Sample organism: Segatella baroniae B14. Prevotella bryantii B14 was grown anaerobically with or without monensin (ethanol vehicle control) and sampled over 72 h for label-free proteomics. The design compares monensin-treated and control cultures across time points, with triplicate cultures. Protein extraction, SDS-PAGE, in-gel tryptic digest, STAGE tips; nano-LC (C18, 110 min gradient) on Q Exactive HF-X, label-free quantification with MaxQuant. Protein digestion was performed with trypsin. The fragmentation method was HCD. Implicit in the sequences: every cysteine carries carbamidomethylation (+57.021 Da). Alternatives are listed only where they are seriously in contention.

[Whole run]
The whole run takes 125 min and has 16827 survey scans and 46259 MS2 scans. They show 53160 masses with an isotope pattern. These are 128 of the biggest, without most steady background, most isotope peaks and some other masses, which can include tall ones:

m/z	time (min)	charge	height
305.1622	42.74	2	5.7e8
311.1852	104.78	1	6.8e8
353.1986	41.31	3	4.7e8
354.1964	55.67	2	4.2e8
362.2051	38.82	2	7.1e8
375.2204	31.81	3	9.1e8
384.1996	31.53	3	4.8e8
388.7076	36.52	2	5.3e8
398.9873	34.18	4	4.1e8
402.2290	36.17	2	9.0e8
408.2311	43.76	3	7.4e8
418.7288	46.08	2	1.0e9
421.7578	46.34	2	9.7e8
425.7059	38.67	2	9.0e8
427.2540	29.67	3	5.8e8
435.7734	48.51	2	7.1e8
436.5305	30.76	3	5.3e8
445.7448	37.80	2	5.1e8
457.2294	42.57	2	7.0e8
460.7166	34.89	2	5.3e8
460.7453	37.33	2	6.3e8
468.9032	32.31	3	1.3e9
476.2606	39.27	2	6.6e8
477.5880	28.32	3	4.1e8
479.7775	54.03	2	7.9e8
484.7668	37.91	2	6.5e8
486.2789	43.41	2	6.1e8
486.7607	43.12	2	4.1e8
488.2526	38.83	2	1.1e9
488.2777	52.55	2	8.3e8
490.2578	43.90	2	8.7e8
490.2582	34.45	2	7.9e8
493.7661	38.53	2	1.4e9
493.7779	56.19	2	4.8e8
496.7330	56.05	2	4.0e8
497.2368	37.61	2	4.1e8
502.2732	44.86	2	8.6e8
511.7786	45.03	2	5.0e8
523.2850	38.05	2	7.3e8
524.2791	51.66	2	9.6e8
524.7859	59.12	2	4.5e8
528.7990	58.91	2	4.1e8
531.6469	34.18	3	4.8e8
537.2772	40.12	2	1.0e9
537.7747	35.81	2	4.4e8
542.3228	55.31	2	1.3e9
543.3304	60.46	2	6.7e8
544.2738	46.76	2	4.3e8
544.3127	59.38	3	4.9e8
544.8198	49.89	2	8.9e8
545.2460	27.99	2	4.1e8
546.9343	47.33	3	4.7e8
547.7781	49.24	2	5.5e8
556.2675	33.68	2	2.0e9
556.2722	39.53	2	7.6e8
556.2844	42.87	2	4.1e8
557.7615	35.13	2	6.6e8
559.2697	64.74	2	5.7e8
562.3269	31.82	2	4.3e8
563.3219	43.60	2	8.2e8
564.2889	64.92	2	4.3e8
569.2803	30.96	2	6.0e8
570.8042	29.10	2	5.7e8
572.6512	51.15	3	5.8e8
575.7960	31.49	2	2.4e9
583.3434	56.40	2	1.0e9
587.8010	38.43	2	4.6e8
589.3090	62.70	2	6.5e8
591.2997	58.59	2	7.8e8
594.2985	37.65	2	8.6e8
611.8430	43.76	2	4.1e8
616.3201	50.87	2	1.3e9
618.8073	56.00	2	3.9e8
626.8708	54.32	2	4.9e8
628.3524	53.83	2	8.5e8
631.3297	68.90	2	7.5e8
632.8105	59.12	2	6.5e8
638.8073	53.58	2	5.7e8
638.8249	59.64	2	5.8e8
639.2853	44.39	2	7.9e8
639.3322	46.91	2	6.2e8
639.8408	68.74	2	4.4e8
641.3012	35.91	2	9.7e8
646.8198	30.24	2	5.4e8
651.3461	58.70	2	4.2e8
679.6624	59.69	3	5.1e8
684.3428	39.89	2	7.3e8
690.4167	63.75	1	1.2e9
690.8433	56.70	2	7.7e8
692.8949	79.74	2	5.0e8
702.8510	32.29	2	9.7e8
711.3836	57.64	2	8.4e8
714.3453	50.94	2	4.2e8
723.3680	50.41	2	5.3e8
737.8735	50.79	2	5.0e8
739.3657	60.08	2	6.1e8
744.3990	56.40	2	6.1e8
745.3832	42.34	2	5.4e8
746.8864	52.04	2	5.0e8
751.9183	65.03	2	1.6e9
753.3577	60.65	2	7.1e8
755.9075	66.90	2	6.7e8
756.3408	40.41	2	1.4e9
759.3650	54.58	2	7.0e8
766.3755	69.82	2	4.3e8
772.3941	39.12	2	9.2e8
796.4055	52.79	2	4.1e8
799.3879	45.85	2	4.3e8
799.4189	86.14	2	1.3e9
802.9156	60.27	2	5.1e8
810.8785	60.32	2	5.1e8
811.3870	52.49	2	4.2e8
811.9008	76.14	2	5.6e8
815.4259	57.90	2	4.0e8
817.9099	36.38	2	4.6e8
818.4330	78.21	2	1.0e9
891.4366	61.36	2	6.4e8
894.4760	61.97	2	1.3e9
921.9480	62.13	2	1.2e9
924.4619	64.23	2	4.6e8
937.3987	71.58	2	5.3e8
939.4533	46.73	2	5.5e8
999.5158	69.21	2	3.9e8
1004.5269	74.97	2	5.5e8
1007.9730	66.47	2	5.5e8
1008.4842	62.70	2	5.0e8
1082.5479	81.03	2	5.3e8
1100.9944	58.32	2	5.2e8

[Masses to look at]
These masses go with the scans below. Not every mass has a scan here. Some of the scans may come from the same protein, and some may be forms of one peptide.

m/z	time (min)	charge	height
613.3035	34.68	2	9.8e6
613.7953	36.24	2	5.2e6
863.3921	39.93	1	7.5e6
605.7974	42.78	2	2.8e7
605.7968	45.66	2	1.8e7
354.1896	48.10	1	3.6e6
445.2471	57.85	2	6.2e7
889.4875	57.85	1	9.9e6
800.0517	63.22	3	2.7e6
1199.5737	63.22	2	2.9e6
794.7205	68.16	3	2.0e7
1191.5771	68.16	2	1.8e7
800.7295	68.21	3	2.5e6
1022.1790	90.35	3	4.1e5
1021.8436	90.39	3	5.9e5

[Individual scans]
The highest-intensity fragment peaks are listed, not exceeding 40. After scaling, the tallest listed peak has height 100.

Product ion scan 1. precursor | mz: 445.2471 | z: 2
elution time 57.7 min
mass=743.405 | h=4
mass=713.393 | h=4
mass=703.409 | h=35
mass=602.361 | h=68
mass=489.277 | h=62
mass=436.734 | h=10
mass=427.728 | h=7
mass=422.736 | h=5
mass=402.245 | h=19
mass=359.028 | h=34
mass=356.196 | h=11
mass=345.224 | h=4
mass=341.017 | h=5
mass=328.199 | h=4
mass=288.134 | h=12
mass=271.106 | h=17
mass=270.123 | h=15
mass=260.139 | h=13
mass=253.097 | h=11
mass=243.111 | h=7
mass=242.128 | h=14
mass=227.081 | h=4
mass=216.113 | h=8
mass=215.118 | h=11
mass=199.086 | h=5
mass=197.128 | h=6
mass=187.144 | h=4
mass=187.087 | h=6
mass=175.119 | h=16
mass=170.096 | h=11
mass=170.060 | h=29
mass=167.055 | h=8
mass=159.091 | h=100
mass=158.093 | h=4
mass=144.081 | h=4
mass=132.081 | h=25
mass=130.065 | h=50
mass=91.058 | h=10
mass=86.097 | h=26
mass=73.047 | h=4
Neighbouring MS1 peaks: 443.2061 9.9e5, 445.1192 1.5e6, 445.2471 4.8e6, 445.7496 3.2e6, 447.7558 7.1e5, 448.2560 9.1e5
Fragment annotation: 175.119: y1 +R, 345.224: y3 +GL, 402.245: y4 +G, 489.277: y5 +S, 602.361: y6 +L, 703.409: y7 +T, 288.134: b2 +WT, 158.093: y1-NH3, 328.199: y3-NH3, 270.123: b2-H2O, 260.139: a2, 436.734: prec-NH3 2+, 86.097: immonium L/I, 159.091: immonium W
Top hit: WTLSGGLR (0.99)
From: TonB-dependent receptor (PBR_1563, D8DTX7, Segatella baroniae)

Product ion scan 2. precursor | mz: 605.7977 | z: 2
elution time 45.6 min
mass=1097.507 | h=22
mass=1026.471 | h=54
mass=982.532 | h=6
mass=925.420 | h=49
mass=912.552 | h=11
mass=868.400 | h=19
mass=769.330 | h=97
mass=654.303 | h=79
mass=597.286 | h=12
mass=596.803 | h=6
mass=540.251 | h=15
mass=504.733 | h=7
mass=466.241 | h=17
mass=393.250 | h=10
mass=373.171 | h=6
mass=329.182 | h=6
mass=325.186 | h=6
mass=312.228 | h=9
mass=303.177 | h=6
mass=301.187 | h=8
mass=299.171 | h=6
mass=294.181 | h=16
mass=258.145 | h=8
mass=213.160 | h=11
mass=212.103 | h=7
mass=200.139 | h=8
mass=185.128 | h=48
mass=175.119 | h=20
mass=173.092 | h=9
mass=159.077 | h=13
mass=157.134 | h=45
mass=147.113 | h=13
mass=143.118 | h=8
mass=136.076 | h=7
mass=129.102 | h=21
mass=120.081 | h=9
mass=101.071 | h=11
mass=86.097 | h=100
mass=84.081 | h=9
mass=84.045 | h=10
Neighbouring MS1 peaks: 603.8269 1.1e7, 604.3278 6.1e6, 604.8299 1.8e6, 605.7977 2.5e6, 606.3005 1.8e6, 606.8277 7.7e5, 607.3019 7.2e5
Fragment annotation: 175.119: y1 +R, 303.177: y2 +Q, 466.241: y3 +Y, 597.286: y4 +M, 654.303: y5 +G, 769.330: y6 +N(deam), 868.400: y7 +V, 925.420: y8 +G, 1026.471: y9 +T, 1097.507: y10 +A, 185.128: b2 +IA, 504.733: y9-H2O 2+, 540.251: y10-H2O 2+, 325.186: b4-H2O, 157.134: a2, 159.077: internal TG, 173.092: internal AT, 258.145: internal TGV, 329.182: internal ATGV, 373.171: internal TGVN(deam), 84.045: immonium Q-NH3, 86.097: immonium L/I, 101.071: immonium Q, 136.076: immonium Y
Top hit: IATGVN(deam)GMYQR (0.99)
From: TonB-dependent receptor (PBR_1563, D8DTX7, Segatella baroniae)

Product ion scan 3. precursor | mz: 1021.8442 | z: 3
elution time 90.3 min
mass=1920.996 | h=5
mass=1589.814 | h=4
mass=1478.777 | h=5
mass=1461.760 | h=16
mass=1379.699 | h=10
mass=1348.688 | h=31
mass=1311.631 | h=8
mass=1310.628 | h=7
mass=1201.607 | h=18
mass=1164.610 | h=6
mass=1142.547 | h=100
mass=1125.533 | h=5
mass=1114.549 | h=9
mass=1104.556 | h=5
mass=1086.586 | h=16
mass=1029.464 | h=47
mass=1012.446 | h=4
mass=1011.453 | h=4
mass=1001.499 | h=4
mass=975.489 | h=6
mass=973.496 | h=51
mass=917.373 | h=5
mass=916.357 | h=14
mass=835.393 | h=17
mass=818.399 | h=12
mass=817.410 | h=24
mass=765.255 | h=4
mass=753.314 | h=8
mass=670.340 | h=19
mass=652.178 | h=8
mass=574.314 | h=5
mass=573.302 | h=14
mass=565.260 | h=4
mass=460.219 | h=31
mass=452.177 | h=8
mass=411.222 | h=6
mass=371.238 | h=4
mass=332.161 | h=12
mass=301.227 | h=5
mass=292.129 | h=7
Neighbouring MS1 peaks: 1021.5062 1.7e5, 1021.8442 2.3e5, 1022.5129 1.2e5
Fragment annotation: 411.222: y3 +TYK, 670.340: y6 +GTT, 817.410: y7 +F, 973.496: y9 +GV, 1086.586: y10 +I, 1201.607: y11 +D, 1348.688: y12 +F, 1461.760: y13 +L, 1589.814: y14 +Q, 1920.996: y17 +PAY, 753.314: b7, 1029.464: b9 +YL, 1142.547: b10 +I, 1310.628: b12 +PA, 1011.453: b9-H2O, 1012.446: b9-NH3, 1125.533: b10-NH3, 1114.549: b20-H2O 2+, 292.129: internal YQ, 332.161: internal PAY, 460.219: internal PAYQ, 573.302: internal PAYQL, 1311.631: b12 M+1
Top hit: SLNHGDEYLIPAYQLFDIGVFGTTTYK at M+1 (0.99)
From: TonB-dependent receptor (PBR_1563, D8DTX7, Segatella baroniae)

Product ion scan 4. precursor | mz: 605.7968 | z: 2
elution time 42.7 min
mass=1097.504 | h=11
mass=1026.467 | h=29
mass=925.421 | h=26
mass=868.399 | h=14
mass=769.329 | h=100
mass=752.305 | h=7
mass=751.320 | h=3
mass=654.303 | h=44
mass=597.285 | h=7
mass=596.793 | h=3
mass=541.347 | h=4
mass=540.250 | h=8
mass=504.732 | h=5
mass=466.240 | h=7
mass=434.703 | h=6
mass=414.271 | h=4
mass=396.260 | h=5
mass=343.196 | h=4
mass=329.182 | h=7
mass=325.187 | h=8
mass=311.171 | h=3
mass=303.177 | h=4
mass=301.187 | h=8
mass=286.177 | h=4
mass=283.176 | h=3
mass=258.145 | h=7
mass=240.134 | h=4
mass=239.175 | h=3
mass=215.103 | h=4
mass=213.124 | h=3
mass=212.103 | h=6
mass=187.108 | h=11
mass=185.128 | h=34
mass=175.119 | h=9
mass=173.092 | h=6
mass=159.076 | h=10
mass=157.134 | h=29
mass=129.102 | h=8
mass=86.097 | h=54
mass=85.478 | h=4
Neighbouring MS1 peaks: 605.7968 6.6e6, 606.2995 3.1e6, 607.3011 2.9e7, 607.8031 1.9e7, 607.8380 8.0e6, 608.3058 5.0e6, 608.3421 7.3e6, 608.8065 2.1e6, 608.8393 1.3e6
Same precursor as scan 2, but 3 min earlier. The peaks in common include scan 2's y3, y4, y5, y6, y7, y8, y9 and y10.
Fragment annotation: 175.119: y1 +R, 303.177: y2 +Q, 466.240: y3 +Y, 597.285: y4 +M, 654.303: y5 +G, 769.329: y6 +N(deam), 868.399: y7 +V, 434.703: y7 2+, 925.421: y8 +G, 1026.467: y9 +T, 1097.504: y10 +A, 185.128: b2 +IA, 286.177: b3 +T, 343.196: b4 +G, 752.305: y6-NH3, 504.732: y9-H2O 2+, 540.250: y10-H2O 2+, 325.187: b4-H2O, 157.134: a2, 596.793: prec-H2O 2+, 159.076: internal TG, 173.092: internal AT, 187.108: internal VN(deam)-CO, 215.103: internal VN(deam), 240.134: internal TGV-H2O, 258.145: internal TGV, 329.182: internal ATGV, 86.097: immonium L/I
Top hit: IATGVN(deam)GMYQR (0.99)
From: TonB-dependent receptor (PBR_1563, D8DTX7, Segatella baroniae)

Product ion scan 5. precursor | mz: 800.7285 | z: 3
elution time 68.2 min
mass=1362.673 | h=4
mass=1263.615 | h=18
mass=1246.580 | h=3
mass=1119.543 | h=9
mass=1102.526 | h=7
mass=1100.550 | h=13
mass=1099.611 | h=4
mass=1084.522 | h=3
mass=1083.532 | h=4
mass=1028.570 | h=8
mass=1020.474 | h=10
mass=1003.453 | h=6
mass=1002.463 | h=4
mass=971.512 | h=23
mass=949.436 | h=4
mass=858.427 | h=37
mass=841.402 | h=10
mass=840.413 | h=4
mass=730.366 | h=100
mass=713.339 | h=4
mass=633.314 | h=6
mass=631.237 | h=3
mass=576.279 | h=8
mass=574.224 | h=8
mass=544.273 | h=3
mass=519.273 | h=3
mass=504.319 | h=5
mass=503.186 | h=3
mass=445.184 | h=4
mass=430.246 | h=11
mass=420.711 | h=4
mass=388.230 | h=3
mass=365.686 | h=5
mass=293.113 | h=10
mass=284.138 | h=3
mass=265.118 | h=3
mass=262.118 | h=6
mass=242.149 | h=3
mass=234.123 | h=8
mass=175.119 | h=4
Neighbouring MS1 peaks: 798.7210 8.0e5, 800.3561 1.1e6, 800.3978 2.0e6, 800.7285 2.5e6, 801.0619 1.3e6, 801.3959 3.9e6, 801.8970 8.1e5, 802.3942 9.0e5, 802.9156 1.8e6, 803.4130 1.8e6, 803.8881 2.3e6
Fragment annotation: 175.119: y1 +R, 388.230: y3 +NV, 519.273: y4 +M, 633.314: y5 +N, 262.118: b2 +NF, 576.279: b5 +SNI, 949.436: b10, 1020.474: b11 +A, 1119.543: b12 +V, 445.184: b4-H2O, 1002.463: b11-H2O, 1003.453: b11-NH3, 1102.526: b12-NH3, 234.123: a2
Top hit: NFSNITGSAGAVYEIQP(ox)NMNVR at M+2 (0.60) / NFSNITGSAGAVYEIQPNM(ox)NVR at M+2 (0.20)
Same sequence; the site is what is uncertain.
From: TonB-dependent receptor (PBR_1563, D8DTX7, Segatella baroniae)

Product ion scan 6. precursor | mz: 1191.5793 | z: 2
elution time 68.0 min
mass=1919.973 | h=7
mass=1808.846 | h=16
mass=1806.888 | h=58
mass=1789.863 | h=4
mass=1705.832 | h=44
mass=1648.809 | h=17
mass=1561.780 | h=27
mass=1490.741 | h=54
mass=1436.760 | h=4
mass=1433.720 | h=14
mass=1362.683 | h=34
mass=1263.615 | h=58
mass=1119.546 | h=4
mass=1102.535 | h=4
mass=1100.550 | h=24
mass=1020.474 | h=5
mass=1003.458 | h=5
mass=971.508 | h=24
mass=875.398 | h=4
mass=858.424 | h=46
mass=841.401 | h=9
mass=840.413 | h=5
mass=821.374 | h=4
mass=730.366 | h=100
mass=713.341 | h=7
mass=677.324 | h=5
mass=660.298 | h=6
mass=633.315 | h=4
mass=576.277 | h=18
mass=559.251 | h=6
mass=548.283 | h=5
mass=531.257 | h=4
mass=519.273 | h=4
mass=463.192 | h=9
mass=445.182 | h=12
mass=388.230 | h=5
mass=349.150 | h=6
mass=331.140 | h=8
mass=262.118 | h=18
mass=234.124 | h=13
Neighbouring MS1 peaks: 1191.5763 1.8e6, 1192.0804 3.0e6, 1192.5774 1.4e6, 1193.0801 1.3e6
Fragment annotation: 388.230: y3 +NVR, 519.273: y4 +M, 633.315: y5 +N, 730.366: y6 +P, 858.424: y7 +Q, 971.508: y8 +I, 1100.550: y9 +E, 1263.615: y10 +Y, 1362.683: y11 +V, 1433.720: y12 +A, 1490.741: y13 +G, 1561.780: y14 +A, 1648.809: y15 +S, 1705.832: y16 +G, 1806.888: y17 +T, 1919.973: y18 +I, 262.118: b2 +NF, 349.150: b3 +S, 463.192: b4 +N, 576.277: b5 +I, 677.324: b6 +T, 821.374: b8 +GS, 1020.474: b11 +AGA, 1119.546: b12 +V, 713.341: y6-NH3, 841.401: y7-NH3, 1789.863: y17-NH3, 331.140: b3-H2O, 445.182: b4-H2O, 559.251: b5-NH3, 660.298: b6-NH3, 234.124: a2, 548.283: a5
Top hit: NFSNITGSAGAVYEIQPNMNVR (0.99)
From: TonB-dependent receptor (PBR_1563, D8DTX7, Segatella baroniae)

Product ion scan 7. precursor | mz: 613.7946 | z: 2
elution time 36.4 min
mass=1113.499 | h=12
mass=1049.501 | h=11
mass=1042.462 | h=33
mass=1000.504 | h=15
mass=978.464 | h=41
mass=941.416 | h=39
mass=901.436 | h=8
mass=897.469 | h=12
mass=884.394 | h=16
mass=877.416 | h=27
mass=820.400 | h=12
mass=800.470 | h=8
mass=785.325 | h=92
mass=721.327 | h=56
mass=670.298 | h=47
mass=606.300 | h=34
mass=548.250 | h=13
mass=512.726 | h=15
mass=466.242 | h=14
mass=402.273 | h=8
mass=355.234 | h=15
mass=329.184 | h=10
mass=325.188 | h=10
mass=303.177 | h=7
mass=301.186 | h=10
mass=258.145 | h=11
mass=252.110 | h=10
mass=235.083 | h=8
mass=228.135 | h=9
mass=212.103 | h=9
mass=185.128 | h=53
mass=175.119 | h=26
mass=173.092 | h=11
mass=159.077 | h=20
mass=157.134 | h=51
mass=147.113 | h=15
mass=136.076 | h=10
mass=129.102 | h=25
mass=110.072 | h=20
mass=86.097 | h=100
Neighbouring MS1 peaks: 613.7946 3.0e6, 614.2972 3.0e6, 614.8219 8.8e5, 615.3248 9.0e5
Against scan 2, this peptide measures about 15.99 Da heavier. The peaks in common include scan 2's b2, y1, y2 and y3. Moved by the same mass: scan 2's y5 to 670.298, y6 to 785.325, y7 to 884.394, y8 to 941.416, y9 to 1042.462.
Fragment annotation: 175.119: y1 +R, 303.177: y2 +Q, 466.242: y3 +Y, 670.298: y5 +GM(ox), 785.325: y6 +N(deam), 884.394: y7 +V, 941.416: y8 +G, 1042.462: y9 +T, 1113.499: y10 +A, 185.128: b2 +IA, 606.300: y5-CH4SO, 721.327: y6-CH4SO, 820.400: y7-CH4SO, 877.416: y8-CH4SO, 978.464: y9-CH4SO, 512.726: y9-H2O 2+, 1049.501: y10-CH4SO, 548.250: y10-H2O 2+, 325.188: b4-H2O, 157.134: a2, 159.077: internal TG, 173.092: internal AT, 258.145: internal TGV, 329.184: internal ATGV, 86.097: immonium L/I, 136.076: immonium Y
Top hit: IATGVN(deam)GM(ox)YQR (0.99)
From: TonB-dependent receptor (PBR_1563, D8DTX7, Segatella baroniae)

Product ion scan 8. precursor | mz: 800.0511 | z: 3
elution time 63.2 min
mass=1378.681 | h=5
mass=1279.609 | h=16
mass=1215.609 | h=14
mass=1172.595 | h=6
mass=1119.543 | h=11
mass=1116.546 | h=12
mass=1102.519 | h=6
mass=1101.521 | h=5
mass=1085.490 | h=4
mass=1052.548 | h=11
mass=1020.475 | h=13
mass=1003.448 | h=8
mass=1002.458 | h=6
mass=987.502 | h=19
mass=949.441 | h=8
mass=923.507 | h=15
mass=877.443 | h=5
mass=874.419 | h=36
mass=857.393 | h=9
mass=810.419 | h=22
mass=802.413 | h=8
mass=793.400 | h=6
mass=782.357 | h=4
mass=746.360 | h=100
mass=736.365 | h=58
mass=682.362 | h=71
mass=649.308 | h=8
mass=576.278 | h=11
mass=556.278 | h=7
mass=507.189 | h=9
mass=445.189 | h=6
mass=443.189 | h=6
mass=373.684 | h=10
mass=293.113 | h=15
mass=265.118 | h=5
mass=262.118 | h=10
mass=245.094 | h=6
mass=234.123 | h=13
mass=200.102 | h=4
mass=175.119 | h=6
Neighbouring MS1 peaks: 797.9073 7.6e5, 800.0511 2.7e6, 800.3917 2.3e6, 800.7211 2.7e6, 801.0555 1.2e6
Compared with scan 6, this peptide measures about 15.99 Da heavier. The peaks in common include scan 6's b2, b5, b11 and b12. Shifted by that mass: scan 6's y5 to 649.308, y6 to 746.360, y7 to 874.419, y8 to 987.502, y9 to 1116.546.
Fragment annotation: 175.119: y1 +R, 649.308: y5, 746.360: y6 +P, 373.684: y6 2+, 874.419: y7 +Q, 987.502: y8 +I, 1116.546: y9 +E, 1279.609: y10 +Y, 1378.681: y11 +V, 262.118: b2 +NF, 576.278: b5 +SNI, 949.441: b10, 1020.475: b11 +A, 1119.543: b12 +V, 682.362: y6-CH4SO, 810.419: y7-CH4SO, 857.393: y7-NH3, 923.507: y8-CH4SO, 1052.548: y9-CH4SO, 1215.609: y10-CH4SO, 245.094: b2-NH3, 1002.458: b11-H2O, 1003.448: b11-NH3, 1101.521: b12-H2O, 1102.519: b12-NH3, 234.123: a2, 200.102: internal AGA, 265.118: internal YE-CO, 293.113: internal YE
Top hit: NFSNITGSAGAVYEIQPNM(ox)NVR (0.99)
From: TonB-dependent receptor (PBR_1563, D8DTX7, Segatella baroniae)

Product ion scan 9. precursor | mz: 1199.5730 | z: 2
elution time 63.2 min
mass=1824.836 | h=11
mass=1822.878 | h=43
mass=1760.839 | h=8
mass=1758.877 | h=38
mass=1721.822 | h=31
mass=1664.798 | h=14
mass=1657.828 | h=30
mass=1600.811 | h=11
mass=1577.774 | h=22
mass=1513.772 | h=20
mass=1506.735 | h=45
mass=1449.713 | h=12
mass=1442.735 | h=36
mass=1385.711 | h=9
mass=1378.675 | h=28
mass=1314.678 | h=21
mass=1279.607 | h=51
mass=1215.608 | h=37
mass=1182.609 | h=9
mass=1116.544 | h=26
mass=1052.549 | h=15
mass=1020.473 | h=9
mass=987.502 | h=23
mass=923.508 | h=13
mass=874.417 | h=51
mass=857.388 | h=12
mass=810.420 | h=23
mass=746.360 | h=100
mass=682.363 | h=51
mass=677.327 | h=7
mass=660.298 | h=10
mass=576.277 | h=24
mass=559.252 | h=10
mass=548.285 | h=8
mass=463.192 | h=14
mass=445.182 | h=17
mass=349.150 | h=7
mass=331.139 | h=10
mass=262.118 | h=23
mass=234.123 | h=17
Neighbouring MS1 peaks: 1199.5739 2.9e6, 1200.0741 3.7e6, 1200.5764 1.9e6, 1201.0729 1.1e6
The same neutral mass as scan 8, at another charge and at about the same time. Shared peaks include scan 8's b5, b11, y6, y7, y8, y9, y10 and y11.
Fragment annotation: 746.360: y6, 874.417: y7 +Q, 987.502: y8 +I, 1116.544: y9 +E, 1279.607: y10 +Y, 1378.675: y11 +V, 1449.713: y12 +A, 1506.735: y13 +G, 1577.774: y14 +A, 1664.798: y15 +S, 1721.822: y16 +G, 1822.878: y17 +T, 262.118: b2 +NF, 349.150: b3 +S, 463.192: b4 +N, 576.277: b5 +I, 677.327: b6 +T, 1020.473: b11, 682.363: y6-CH4SO, 810.420: y7-CH4SO, 857.388: y7-NH3, 923.508: y8-CH4SO, 1052.549: y9-CH4SO, 1215.608: y10-CH4SO, 1314.678: y11-CH4SO, 1385.711: y12-CH4SO, 1442.735: y13-CH4SO, 1513.772: y14-CH4SO, 1600.811: y15-CH4SO, 1657.828: y16-CH4SO, 1758.877: y17-CH4SO, 331.139: b3-H2O, 445.182: b4-H2O, 559.252: b5-NH3, 660.298: b6-NH3, 234.123: a2, 548.285: a5
Top hit: NFSNITGSAGAVYEIQPNM(ox)NVR (0.99)
From: TonB-dependent receptor (PBR_1563, D8DTX7, Segatella baroniae)

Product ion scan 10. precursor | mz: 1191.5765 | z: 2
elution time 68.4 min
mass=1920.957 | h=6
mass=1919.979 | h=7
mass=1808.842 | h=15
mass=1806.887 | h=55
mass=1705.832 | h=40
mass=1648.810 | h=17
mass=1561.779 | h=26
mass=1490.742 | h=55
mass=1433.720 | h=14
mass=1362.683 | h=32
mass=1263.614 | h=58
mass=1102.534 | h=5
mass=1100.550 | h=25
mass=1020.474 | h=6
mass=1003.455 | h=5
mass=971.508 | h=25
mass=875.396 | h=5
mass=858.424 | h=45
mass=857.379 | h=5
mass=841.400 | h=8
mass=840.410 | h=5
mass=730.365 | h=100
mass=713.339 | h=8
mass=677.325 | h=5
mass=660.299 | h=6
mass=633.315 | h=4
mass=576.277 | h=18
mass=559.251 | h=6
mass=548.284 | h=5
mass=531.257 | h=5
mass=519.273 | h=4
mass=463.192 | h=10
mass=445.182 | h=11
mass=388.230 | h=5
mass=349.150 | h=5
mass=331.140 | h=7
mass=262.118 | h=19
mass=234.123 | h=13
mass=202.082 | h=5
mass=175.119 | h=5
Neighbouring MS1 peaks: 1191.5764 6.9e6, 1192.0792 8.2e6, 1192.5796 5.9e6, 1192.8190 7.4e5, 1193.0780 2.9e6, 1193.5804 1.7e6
Same precursor as scan 6 and at about the same time. The peaks in common include that scan's y11, y12, y13, y14, y15, y16, y17 and y18.
Fragment annotation: 175.119: y1 +R, 388.230: y3 +NV, 519.273: y4 +M, 633.315: y5 +N, 730.365: y6 +P, 858.424: y7 +Q, 971.508: y8 +I, 1100.550: y9 +E, 1263.614: y10 +Y, 1362.683: y11 +V, 1433.720: y12 +A, 1490.742: y13 +G, 1561.779: y14 +A, 1648.810: y15 +S, 1705.832: y16 +G, 1806.887: y17 +T, 1919.979: y18 +I, 262.118: b2 +NF, 349.150: b3 +S, 463.192: b4 +N, 576.277: b5 +I, 677.325: b6 +T, 1020.474: b11, 713.339: y6-NH3, 841.400: y7-NH3, 331.140: b3-H2O, 445.182: b4-H2O, 559.251: b5-NH3, 660.299: b6-NH3, 875.396: b9-NH3, 1003.455: b11-NH3, 234.123: a2, 548.284: a5, 202.082: internal SN
Top hit: NFSNITGSAGAVYEIQPNMNVR (0.99)
From: TonB-dependent receptor (PBR_1563, D8DTX7, Segatella baroniae)

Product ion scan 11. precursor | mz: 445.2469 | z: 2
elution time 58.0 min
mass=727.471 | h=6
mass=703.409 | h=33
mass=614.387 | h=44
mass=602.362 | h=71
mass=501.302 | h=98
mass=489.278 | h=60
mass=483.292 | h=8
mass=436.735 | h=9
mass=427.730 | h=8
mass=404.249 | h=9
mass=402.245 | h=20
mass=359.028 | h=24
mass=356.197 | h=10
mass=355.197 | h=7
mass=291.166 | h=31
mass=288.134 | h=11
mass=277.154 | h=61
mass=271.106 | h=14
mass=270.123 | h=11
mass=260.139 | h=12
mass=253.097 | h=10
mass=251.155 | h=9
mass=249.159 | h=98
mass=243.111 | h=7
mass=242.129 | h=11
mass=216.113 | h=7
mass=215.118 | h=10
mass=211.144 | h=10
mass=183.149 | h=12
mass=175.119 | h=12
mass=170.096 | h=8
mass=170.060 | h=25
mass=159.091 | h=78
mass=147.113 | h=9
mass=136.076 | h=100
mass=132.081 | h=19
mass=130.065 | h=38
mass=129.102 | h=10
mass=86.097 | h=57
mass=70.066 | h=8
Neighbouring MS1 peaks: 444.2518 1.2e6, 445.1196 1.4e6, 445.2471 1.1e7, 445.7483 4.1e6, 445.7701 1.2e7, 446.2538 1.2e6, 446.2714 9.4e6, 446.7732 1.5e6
Same precursor as scan 1 and at about the same time. Shared peaks include that scan's b2, y1, y4, y5, y6 and y7.
Fragment annotation: 175.119: y1 +R, 402.245: y4 +GGL, 489.278: y5 +S, 602.362: y6 +L, 703.409: y7 +T, 288.134: b2 +WT, 270.123: b2-H2O, 260.139: a2, 436.735: prec-NH3 2+, 86.097: immonium L/I, 159.091: immonium W
Top hit: WTLSGGLR (0.99)
From: TonB-dependent receptor (PBR_1563, D8DTX7, Segatella baroniae)
Further peaks fit a co-eluting peptide: YLIPIGSK, charge 2, m/z 445.77; its peaks: 147.113: y1, 277.154: b2, 291.166: y3, 404.249: y4, 501.302: y5, 614.387: y6, 727.471: y7

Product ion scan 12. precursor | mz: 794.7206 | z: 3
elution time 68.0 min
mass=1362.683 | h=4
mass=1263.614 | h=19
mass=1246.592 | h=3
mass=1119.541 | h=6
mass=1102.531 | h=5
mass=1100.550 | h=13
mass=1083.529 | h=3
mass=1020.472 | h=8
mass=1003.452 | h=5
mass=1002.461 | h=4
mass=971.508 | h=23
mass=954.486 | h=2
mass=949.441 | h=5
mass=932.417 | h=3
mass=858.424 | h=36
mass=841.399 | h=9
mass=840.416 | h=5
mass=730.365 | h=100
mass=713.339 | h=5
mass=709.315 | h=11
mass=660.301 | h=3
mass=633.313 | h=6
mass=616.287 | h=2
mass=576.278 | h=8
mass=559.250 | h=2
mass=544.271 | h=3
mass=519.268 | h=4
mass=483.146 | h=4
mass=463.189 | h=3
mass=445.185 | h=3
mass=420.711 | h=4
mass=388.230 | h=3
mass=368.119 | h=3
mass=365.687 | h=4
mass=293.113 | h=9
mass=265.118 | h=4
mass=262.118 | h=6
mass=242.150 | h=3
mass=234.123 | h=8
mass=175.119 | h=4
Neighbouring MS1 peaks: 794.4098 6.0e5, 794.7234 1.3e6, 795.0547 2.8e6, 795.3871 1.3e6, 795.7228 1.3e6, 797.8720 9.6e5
The same neutral mass as scan 10, in a different charge state and at about the same time. The peaks in common include scan 10's y4, y5, y6, y7, y8, y9, y10 and y11.
Fragment annotation: 175.119: y1 +R, 388.230: y3 +NV, 519.268: y4 +M, 633.313: y5 +N, 730.365: y6 +P, 365.687: y6 2+, 858.424: y7 +Q, 971.508: y8 +I, 1100.550: y9 +E, 1263.614: y10 +Y, 1362.683: y11 +V, 262.118: b2 +NF, 463.189: b4 +SN, 576.278: b5 +I, 949.441: b10, 1020.472: b11 +A, 1119.541: b12 +V, 616.287: y5-NH3, 713.339: y6-NH3, 841.399: y7-NH3, 954.486: y8-NH3, 1083.529: y9-NH3, 1246.592: y10-NH3, 445.185: b4-H2O, 559.250: b5-NH3, 660.301: b6-NH3, 932.417: b10-NH3, 1002.461: b11-H2O, 1003.452: b11-NH3, 234.123: a2, 242.150: internal IQ, 265.118: internal YE-CO, 293.113: internal YE
Top hit: NFSNITGSAGAVYEIQPNMNVR (0.99)
From: TonB-dependent receptor (PBR_1563, D8DTX7, Segatella baroniae)

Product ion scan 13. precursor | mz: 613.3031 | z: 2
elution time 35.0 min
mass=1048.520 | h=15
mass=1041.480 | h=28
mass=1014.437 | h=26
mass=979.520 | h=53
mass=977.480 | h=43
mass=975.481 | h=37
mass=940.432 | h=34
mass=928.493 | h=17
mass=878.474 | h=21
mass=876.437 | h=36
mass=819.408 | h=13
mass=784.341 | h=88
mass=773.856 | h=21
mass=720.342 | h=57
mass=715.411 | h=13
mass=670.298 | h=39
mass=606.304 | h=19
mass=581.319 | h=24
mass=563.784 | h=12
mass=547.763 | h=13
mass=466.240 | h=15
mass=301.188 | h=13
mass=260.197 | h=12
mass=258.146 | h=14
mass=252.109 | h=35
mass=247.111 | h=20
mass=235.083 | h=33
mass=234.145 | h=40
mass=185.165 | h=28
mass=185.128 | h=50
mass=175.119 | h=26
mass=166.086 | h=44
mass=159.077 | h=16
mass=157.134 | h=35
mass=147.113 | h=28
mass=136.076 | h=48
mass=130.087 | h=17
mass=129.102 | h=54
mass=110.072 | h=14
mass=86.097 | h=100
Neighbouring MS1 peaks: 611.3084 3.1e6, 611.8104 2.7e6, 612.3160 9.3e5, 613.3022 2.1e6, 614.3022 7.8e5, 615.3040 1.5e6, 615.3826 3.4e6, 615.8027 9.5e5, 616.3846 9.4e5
Against scan 7, this peptide measures about 0.98 Da lighter. The peaks in common include that scan's b2, y1, y3 and y5. Moved by the same mass: scan 7's y6 to 784.341, y8 to 940.432, y9 to 1041.480.
Fragment annotation: 175.119: y1 +R, 466.240: y3 +YQ, 670.298: y5 +GM(ox), 784.341: y6 +N, 940.432: y8 +GV, 1041.480: y9 +T, 185.128: b2 +IA, 606.304: y5-CH4SO, 720.342: y6-CH4SO, 819.408: y7-CH4SO, 876.437: y8-CH4SO, 977.480: y9-CH4SO, 1048.520: y10-CH4SO, 157.134: a2, 258.146: internal TGV, 86.097: immonium L/I, 136.076: immonium Y
Top hit: IATGVNGM(ox)YQR (0.99)
From: TonB-dependent receptor (PBR_1563, D8DTX7, Segatella baroniae)

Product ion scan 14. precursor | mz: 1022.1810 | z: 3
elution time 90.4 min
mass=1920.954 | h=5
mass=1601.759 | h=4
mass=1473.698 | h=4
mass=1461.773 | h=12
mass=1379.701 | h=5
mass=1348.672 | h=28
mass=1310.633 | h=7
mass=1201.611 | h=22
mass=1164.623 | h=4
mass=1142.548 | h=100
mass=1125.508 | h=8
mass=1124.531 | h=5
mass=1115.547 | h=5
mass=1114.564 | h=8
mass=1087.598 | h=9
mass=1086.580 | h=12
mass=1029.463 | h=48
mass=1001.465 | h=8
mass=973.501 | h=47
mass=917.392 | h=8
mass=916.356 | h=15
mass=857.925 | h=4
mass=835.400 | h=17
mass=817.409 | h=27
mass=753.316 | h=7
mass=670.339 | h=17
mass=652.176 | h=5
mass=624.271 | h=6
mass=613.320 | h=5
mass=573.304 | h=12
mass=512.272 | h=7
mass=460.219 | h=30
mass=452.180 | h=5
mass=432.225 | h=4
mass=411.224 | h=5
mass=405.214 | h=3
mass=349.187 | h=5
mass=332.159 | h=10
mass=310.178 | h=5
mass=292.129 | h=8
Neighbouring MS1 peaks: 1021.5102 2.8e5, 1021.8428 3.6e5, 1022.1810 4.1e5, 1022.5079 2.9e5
Fragment annotation: 310.178: y2 +YK, 411.224: y3 +T, 512.272: y4 +T, 613.320: y5 +T, 670.339: y6 +G, 817.409: y7 +F, 973.501: y9 +GV, 1086.580: y10 +I, 1201.611: y11 +D, 1348.672: y12 +F, 1461.773: y13 +L, 1920.954: y17, 624.271: b6, 753.316: b7 +E, 1029.463: b9 +YL, 1142.548: b10 +I, 1310.633: b12 +PA, 1473.698: b13 +Y, 1601.759: b14 +Q, 857.925: b15 2+ +L, 1124.531: b10-H2O, 1125.508: b10-NH3, 1114.564: b20-H2O 2+, 1001.465: a9, 292.129: internal YQ, 332.159: internal PAY, 405.214: internal YQL, 460.219: internal PAYQ, 573.304: internal PAYQL
Top hit: SLNHGDEYLIPAYQLFDIGVFGTTTYK at M+2 (0.99)
From: TonB-dependent receptor (PBR_1563, D8DTX7, Segatella baroniae)

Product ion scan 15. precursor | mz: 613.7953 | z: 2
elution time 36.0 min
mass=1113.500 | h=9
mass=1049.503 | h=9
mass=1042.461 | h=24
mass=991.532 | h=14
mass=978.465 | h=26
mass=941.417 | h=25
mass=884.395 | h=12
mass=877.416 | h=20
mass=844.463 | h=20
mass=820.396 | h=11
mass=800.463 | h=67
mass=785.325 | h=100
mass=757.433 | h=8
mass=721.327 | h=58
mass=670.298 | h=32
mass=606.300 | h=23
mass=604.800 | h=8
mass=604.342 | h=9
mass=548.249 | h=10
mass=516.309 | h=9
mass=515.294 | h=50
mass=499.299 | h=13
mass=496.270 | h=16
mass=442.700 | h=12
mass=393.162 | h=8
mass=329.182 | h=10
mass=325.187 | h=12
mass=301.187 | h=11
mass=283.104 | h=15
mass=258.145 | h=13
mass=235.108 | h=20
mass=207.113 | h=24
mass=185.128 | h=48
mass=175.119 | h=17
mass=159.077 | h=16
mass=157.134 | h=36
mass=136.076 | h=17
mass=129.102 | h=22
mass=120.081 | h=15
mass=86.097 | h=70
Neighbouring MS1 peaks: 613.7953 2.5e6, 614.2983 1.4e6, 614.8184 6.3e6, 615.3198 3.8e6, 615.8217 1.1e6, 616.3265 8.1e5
The same precursor as scan 7 and at about the same time. Recurring here: scan 7's b2, y1, y5, y6, y7, y8, y9 and y10.
Fragment annotation: 175.119: y1 +R, 670.298: y5, 785.325: y6 +N(deam), 393.162: y6 2+, 884.395: y7 +V, 442.700: y7 2+, 941.417: y8 +G, 1042.461: y9 +T, 1113.500: y10 +A, 185.128: b2 +IA, 606.300: y5-CH4SO, 721.327: y6-CH4SO, 820.396: y7-CH4SO, 877.416: y8-CH4SO, 978.465: y9-CH4SO, 1049.503: y10-CH4SO, 548.249: y10-H2O 2+, 325.187: b4-H2O, 157.134: a2, 159.077: internal TG, 258.145: internal TGV, 329.182: internal ATGV, 86.097: immonium L/I, 136.076: immonium Y
Top hit: IATGVN(deam)GM(ox)YQR (0.99)
From: TonB-dependent receptor (PBR_1563, D8DTX7, Segatella baroniae)

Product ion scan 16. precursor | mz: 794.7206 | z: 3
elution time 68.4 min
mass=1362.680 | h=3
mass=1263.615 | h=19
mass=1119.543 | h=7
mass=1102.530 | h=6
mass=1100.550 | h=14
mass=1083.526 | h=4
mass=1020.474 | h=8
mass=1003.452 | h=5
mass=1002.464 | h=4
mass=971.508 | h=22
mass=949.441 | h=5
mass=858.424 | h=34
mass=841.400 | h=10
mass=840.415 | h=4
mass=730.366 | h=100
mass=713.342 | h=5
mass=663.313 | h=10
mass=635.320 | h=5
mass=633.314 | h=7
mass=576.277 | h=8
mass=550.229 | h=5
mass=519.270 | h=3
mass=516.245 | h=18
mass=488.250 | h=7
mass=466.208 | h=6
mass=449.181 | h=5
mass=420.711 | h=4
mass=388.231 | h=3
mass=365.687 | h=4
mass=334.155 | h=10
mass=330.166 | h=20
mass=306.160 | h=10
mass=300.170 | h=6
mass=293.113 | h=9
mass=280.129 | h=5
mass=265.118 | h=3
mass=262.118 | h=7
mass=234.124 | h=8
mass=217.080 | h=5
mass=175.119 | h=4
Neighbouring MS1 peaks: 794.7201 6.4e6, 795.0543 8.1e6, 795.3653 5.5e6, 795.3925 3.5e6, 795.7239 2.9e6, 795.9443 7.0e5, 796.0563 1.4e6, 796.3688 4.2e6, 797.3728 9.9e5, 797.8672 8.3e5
The same precursor as scan 12 and at about the same time. Recurring here: scan 12's y5, y6, y6 2+, y7, y8, y9, y10 and y11.
Fragment annotation: 175.119: y1 +R, 388.231: y3 +NV, 519.270: y4 +M, 633.314: y5 +N, 730.366: y6 +P, 365.687: y6 2+, 858.424: y7 +Q, 971.508: y8 +I, 1100.550: y9 +E, 1263.615: y10 +Y, 1362.680: y11 +V, 262.118: b2 +NF, 576.277: b5 +SNI, 949.441: b10, 1020.474: b11 +A, 1119.543: b12 +V, 713.342: y6-NH3, 841.400: y7-NH3, 1083.526: y9-NH3, 1002.464: b11-H2O, 1003.452: b11-NH3, 234.124: a2, 265.118: internal YE-CO, 293.113: internal YE
Top hit: NFSNITGSAGAVYEIQPNMNVR (0.99)
From: TonB-dependent receptor (PBR_1563, D8DTX7, Segatella baroniae)

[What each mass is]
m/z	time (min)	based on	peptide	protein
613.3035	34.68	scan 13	IATGVNGM(ox)YQR	TonB-dependent receptor (D8DTX7)
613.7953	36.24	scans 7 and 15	IATGVN(deam)GM(ox)YQR	TonB-dependent receptor (D8DTX7)
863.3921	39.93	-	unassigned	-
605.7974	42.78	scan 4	IATGVN(deam)GMYQR	TonB-dependent receptor (D8DTX7)
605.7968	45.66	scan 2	IATGVN(deam)GMYQR	TonB-dependent receptor (D8DTX7)
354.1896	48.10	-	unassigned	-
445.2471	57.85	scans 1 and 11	WTLSGGLR	TonB-dependent receptor (D8DTX7)
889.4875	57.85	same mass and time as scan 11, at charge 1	WTLSGGLR	TonB-dependent receptor (D8DTX7)
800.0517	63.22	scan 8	NFSNITGSAGAVYEIQPNM(ox)NVR	TonB-dependent receptor (D8DTX7)
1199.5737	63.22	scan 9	NFSNITGSAGAVYEIQPNM(ox)NVR	TonB-dependent receptor (D8DTX7)
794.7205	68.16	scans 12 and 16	NFSNITGSAGAVYEIQPNMNVR	TonB-dependent receptor (D8DTX7)
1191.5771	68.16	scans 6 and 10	NFSNITGSAGAVYEIQPNMNVR	TonB-dependent receptor (D8DTX7)
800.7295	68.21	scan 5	NFSNITGSAGAVYEIQP(ox)NMNVR at M+2 (site uncertain)	TonB-dependent receptor (D8DTX7)
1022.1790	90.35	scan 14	SLNHGDEYLIPAYQLFDIGVFGTTTYK at M+2	TonB-dependent receptor (D8DTX7)
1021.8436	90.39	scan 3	SLNHGDEYLIPAYQLFDIGVFGTTTYK at M+1	TonB-dependent receptor (D8DTX7)

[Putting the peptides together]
- Scans 1, 2, 3, 4, 5, 6, 7, 8, 9, 10, 11, 12, 13, 14, 15 and 16: 4 peptides of TonB-dependent receptor (PBR_1563, D8DTX7, Segatella baroniae). These scans cover residues 410-447, 451-458 and 479-500 of its 756 residues.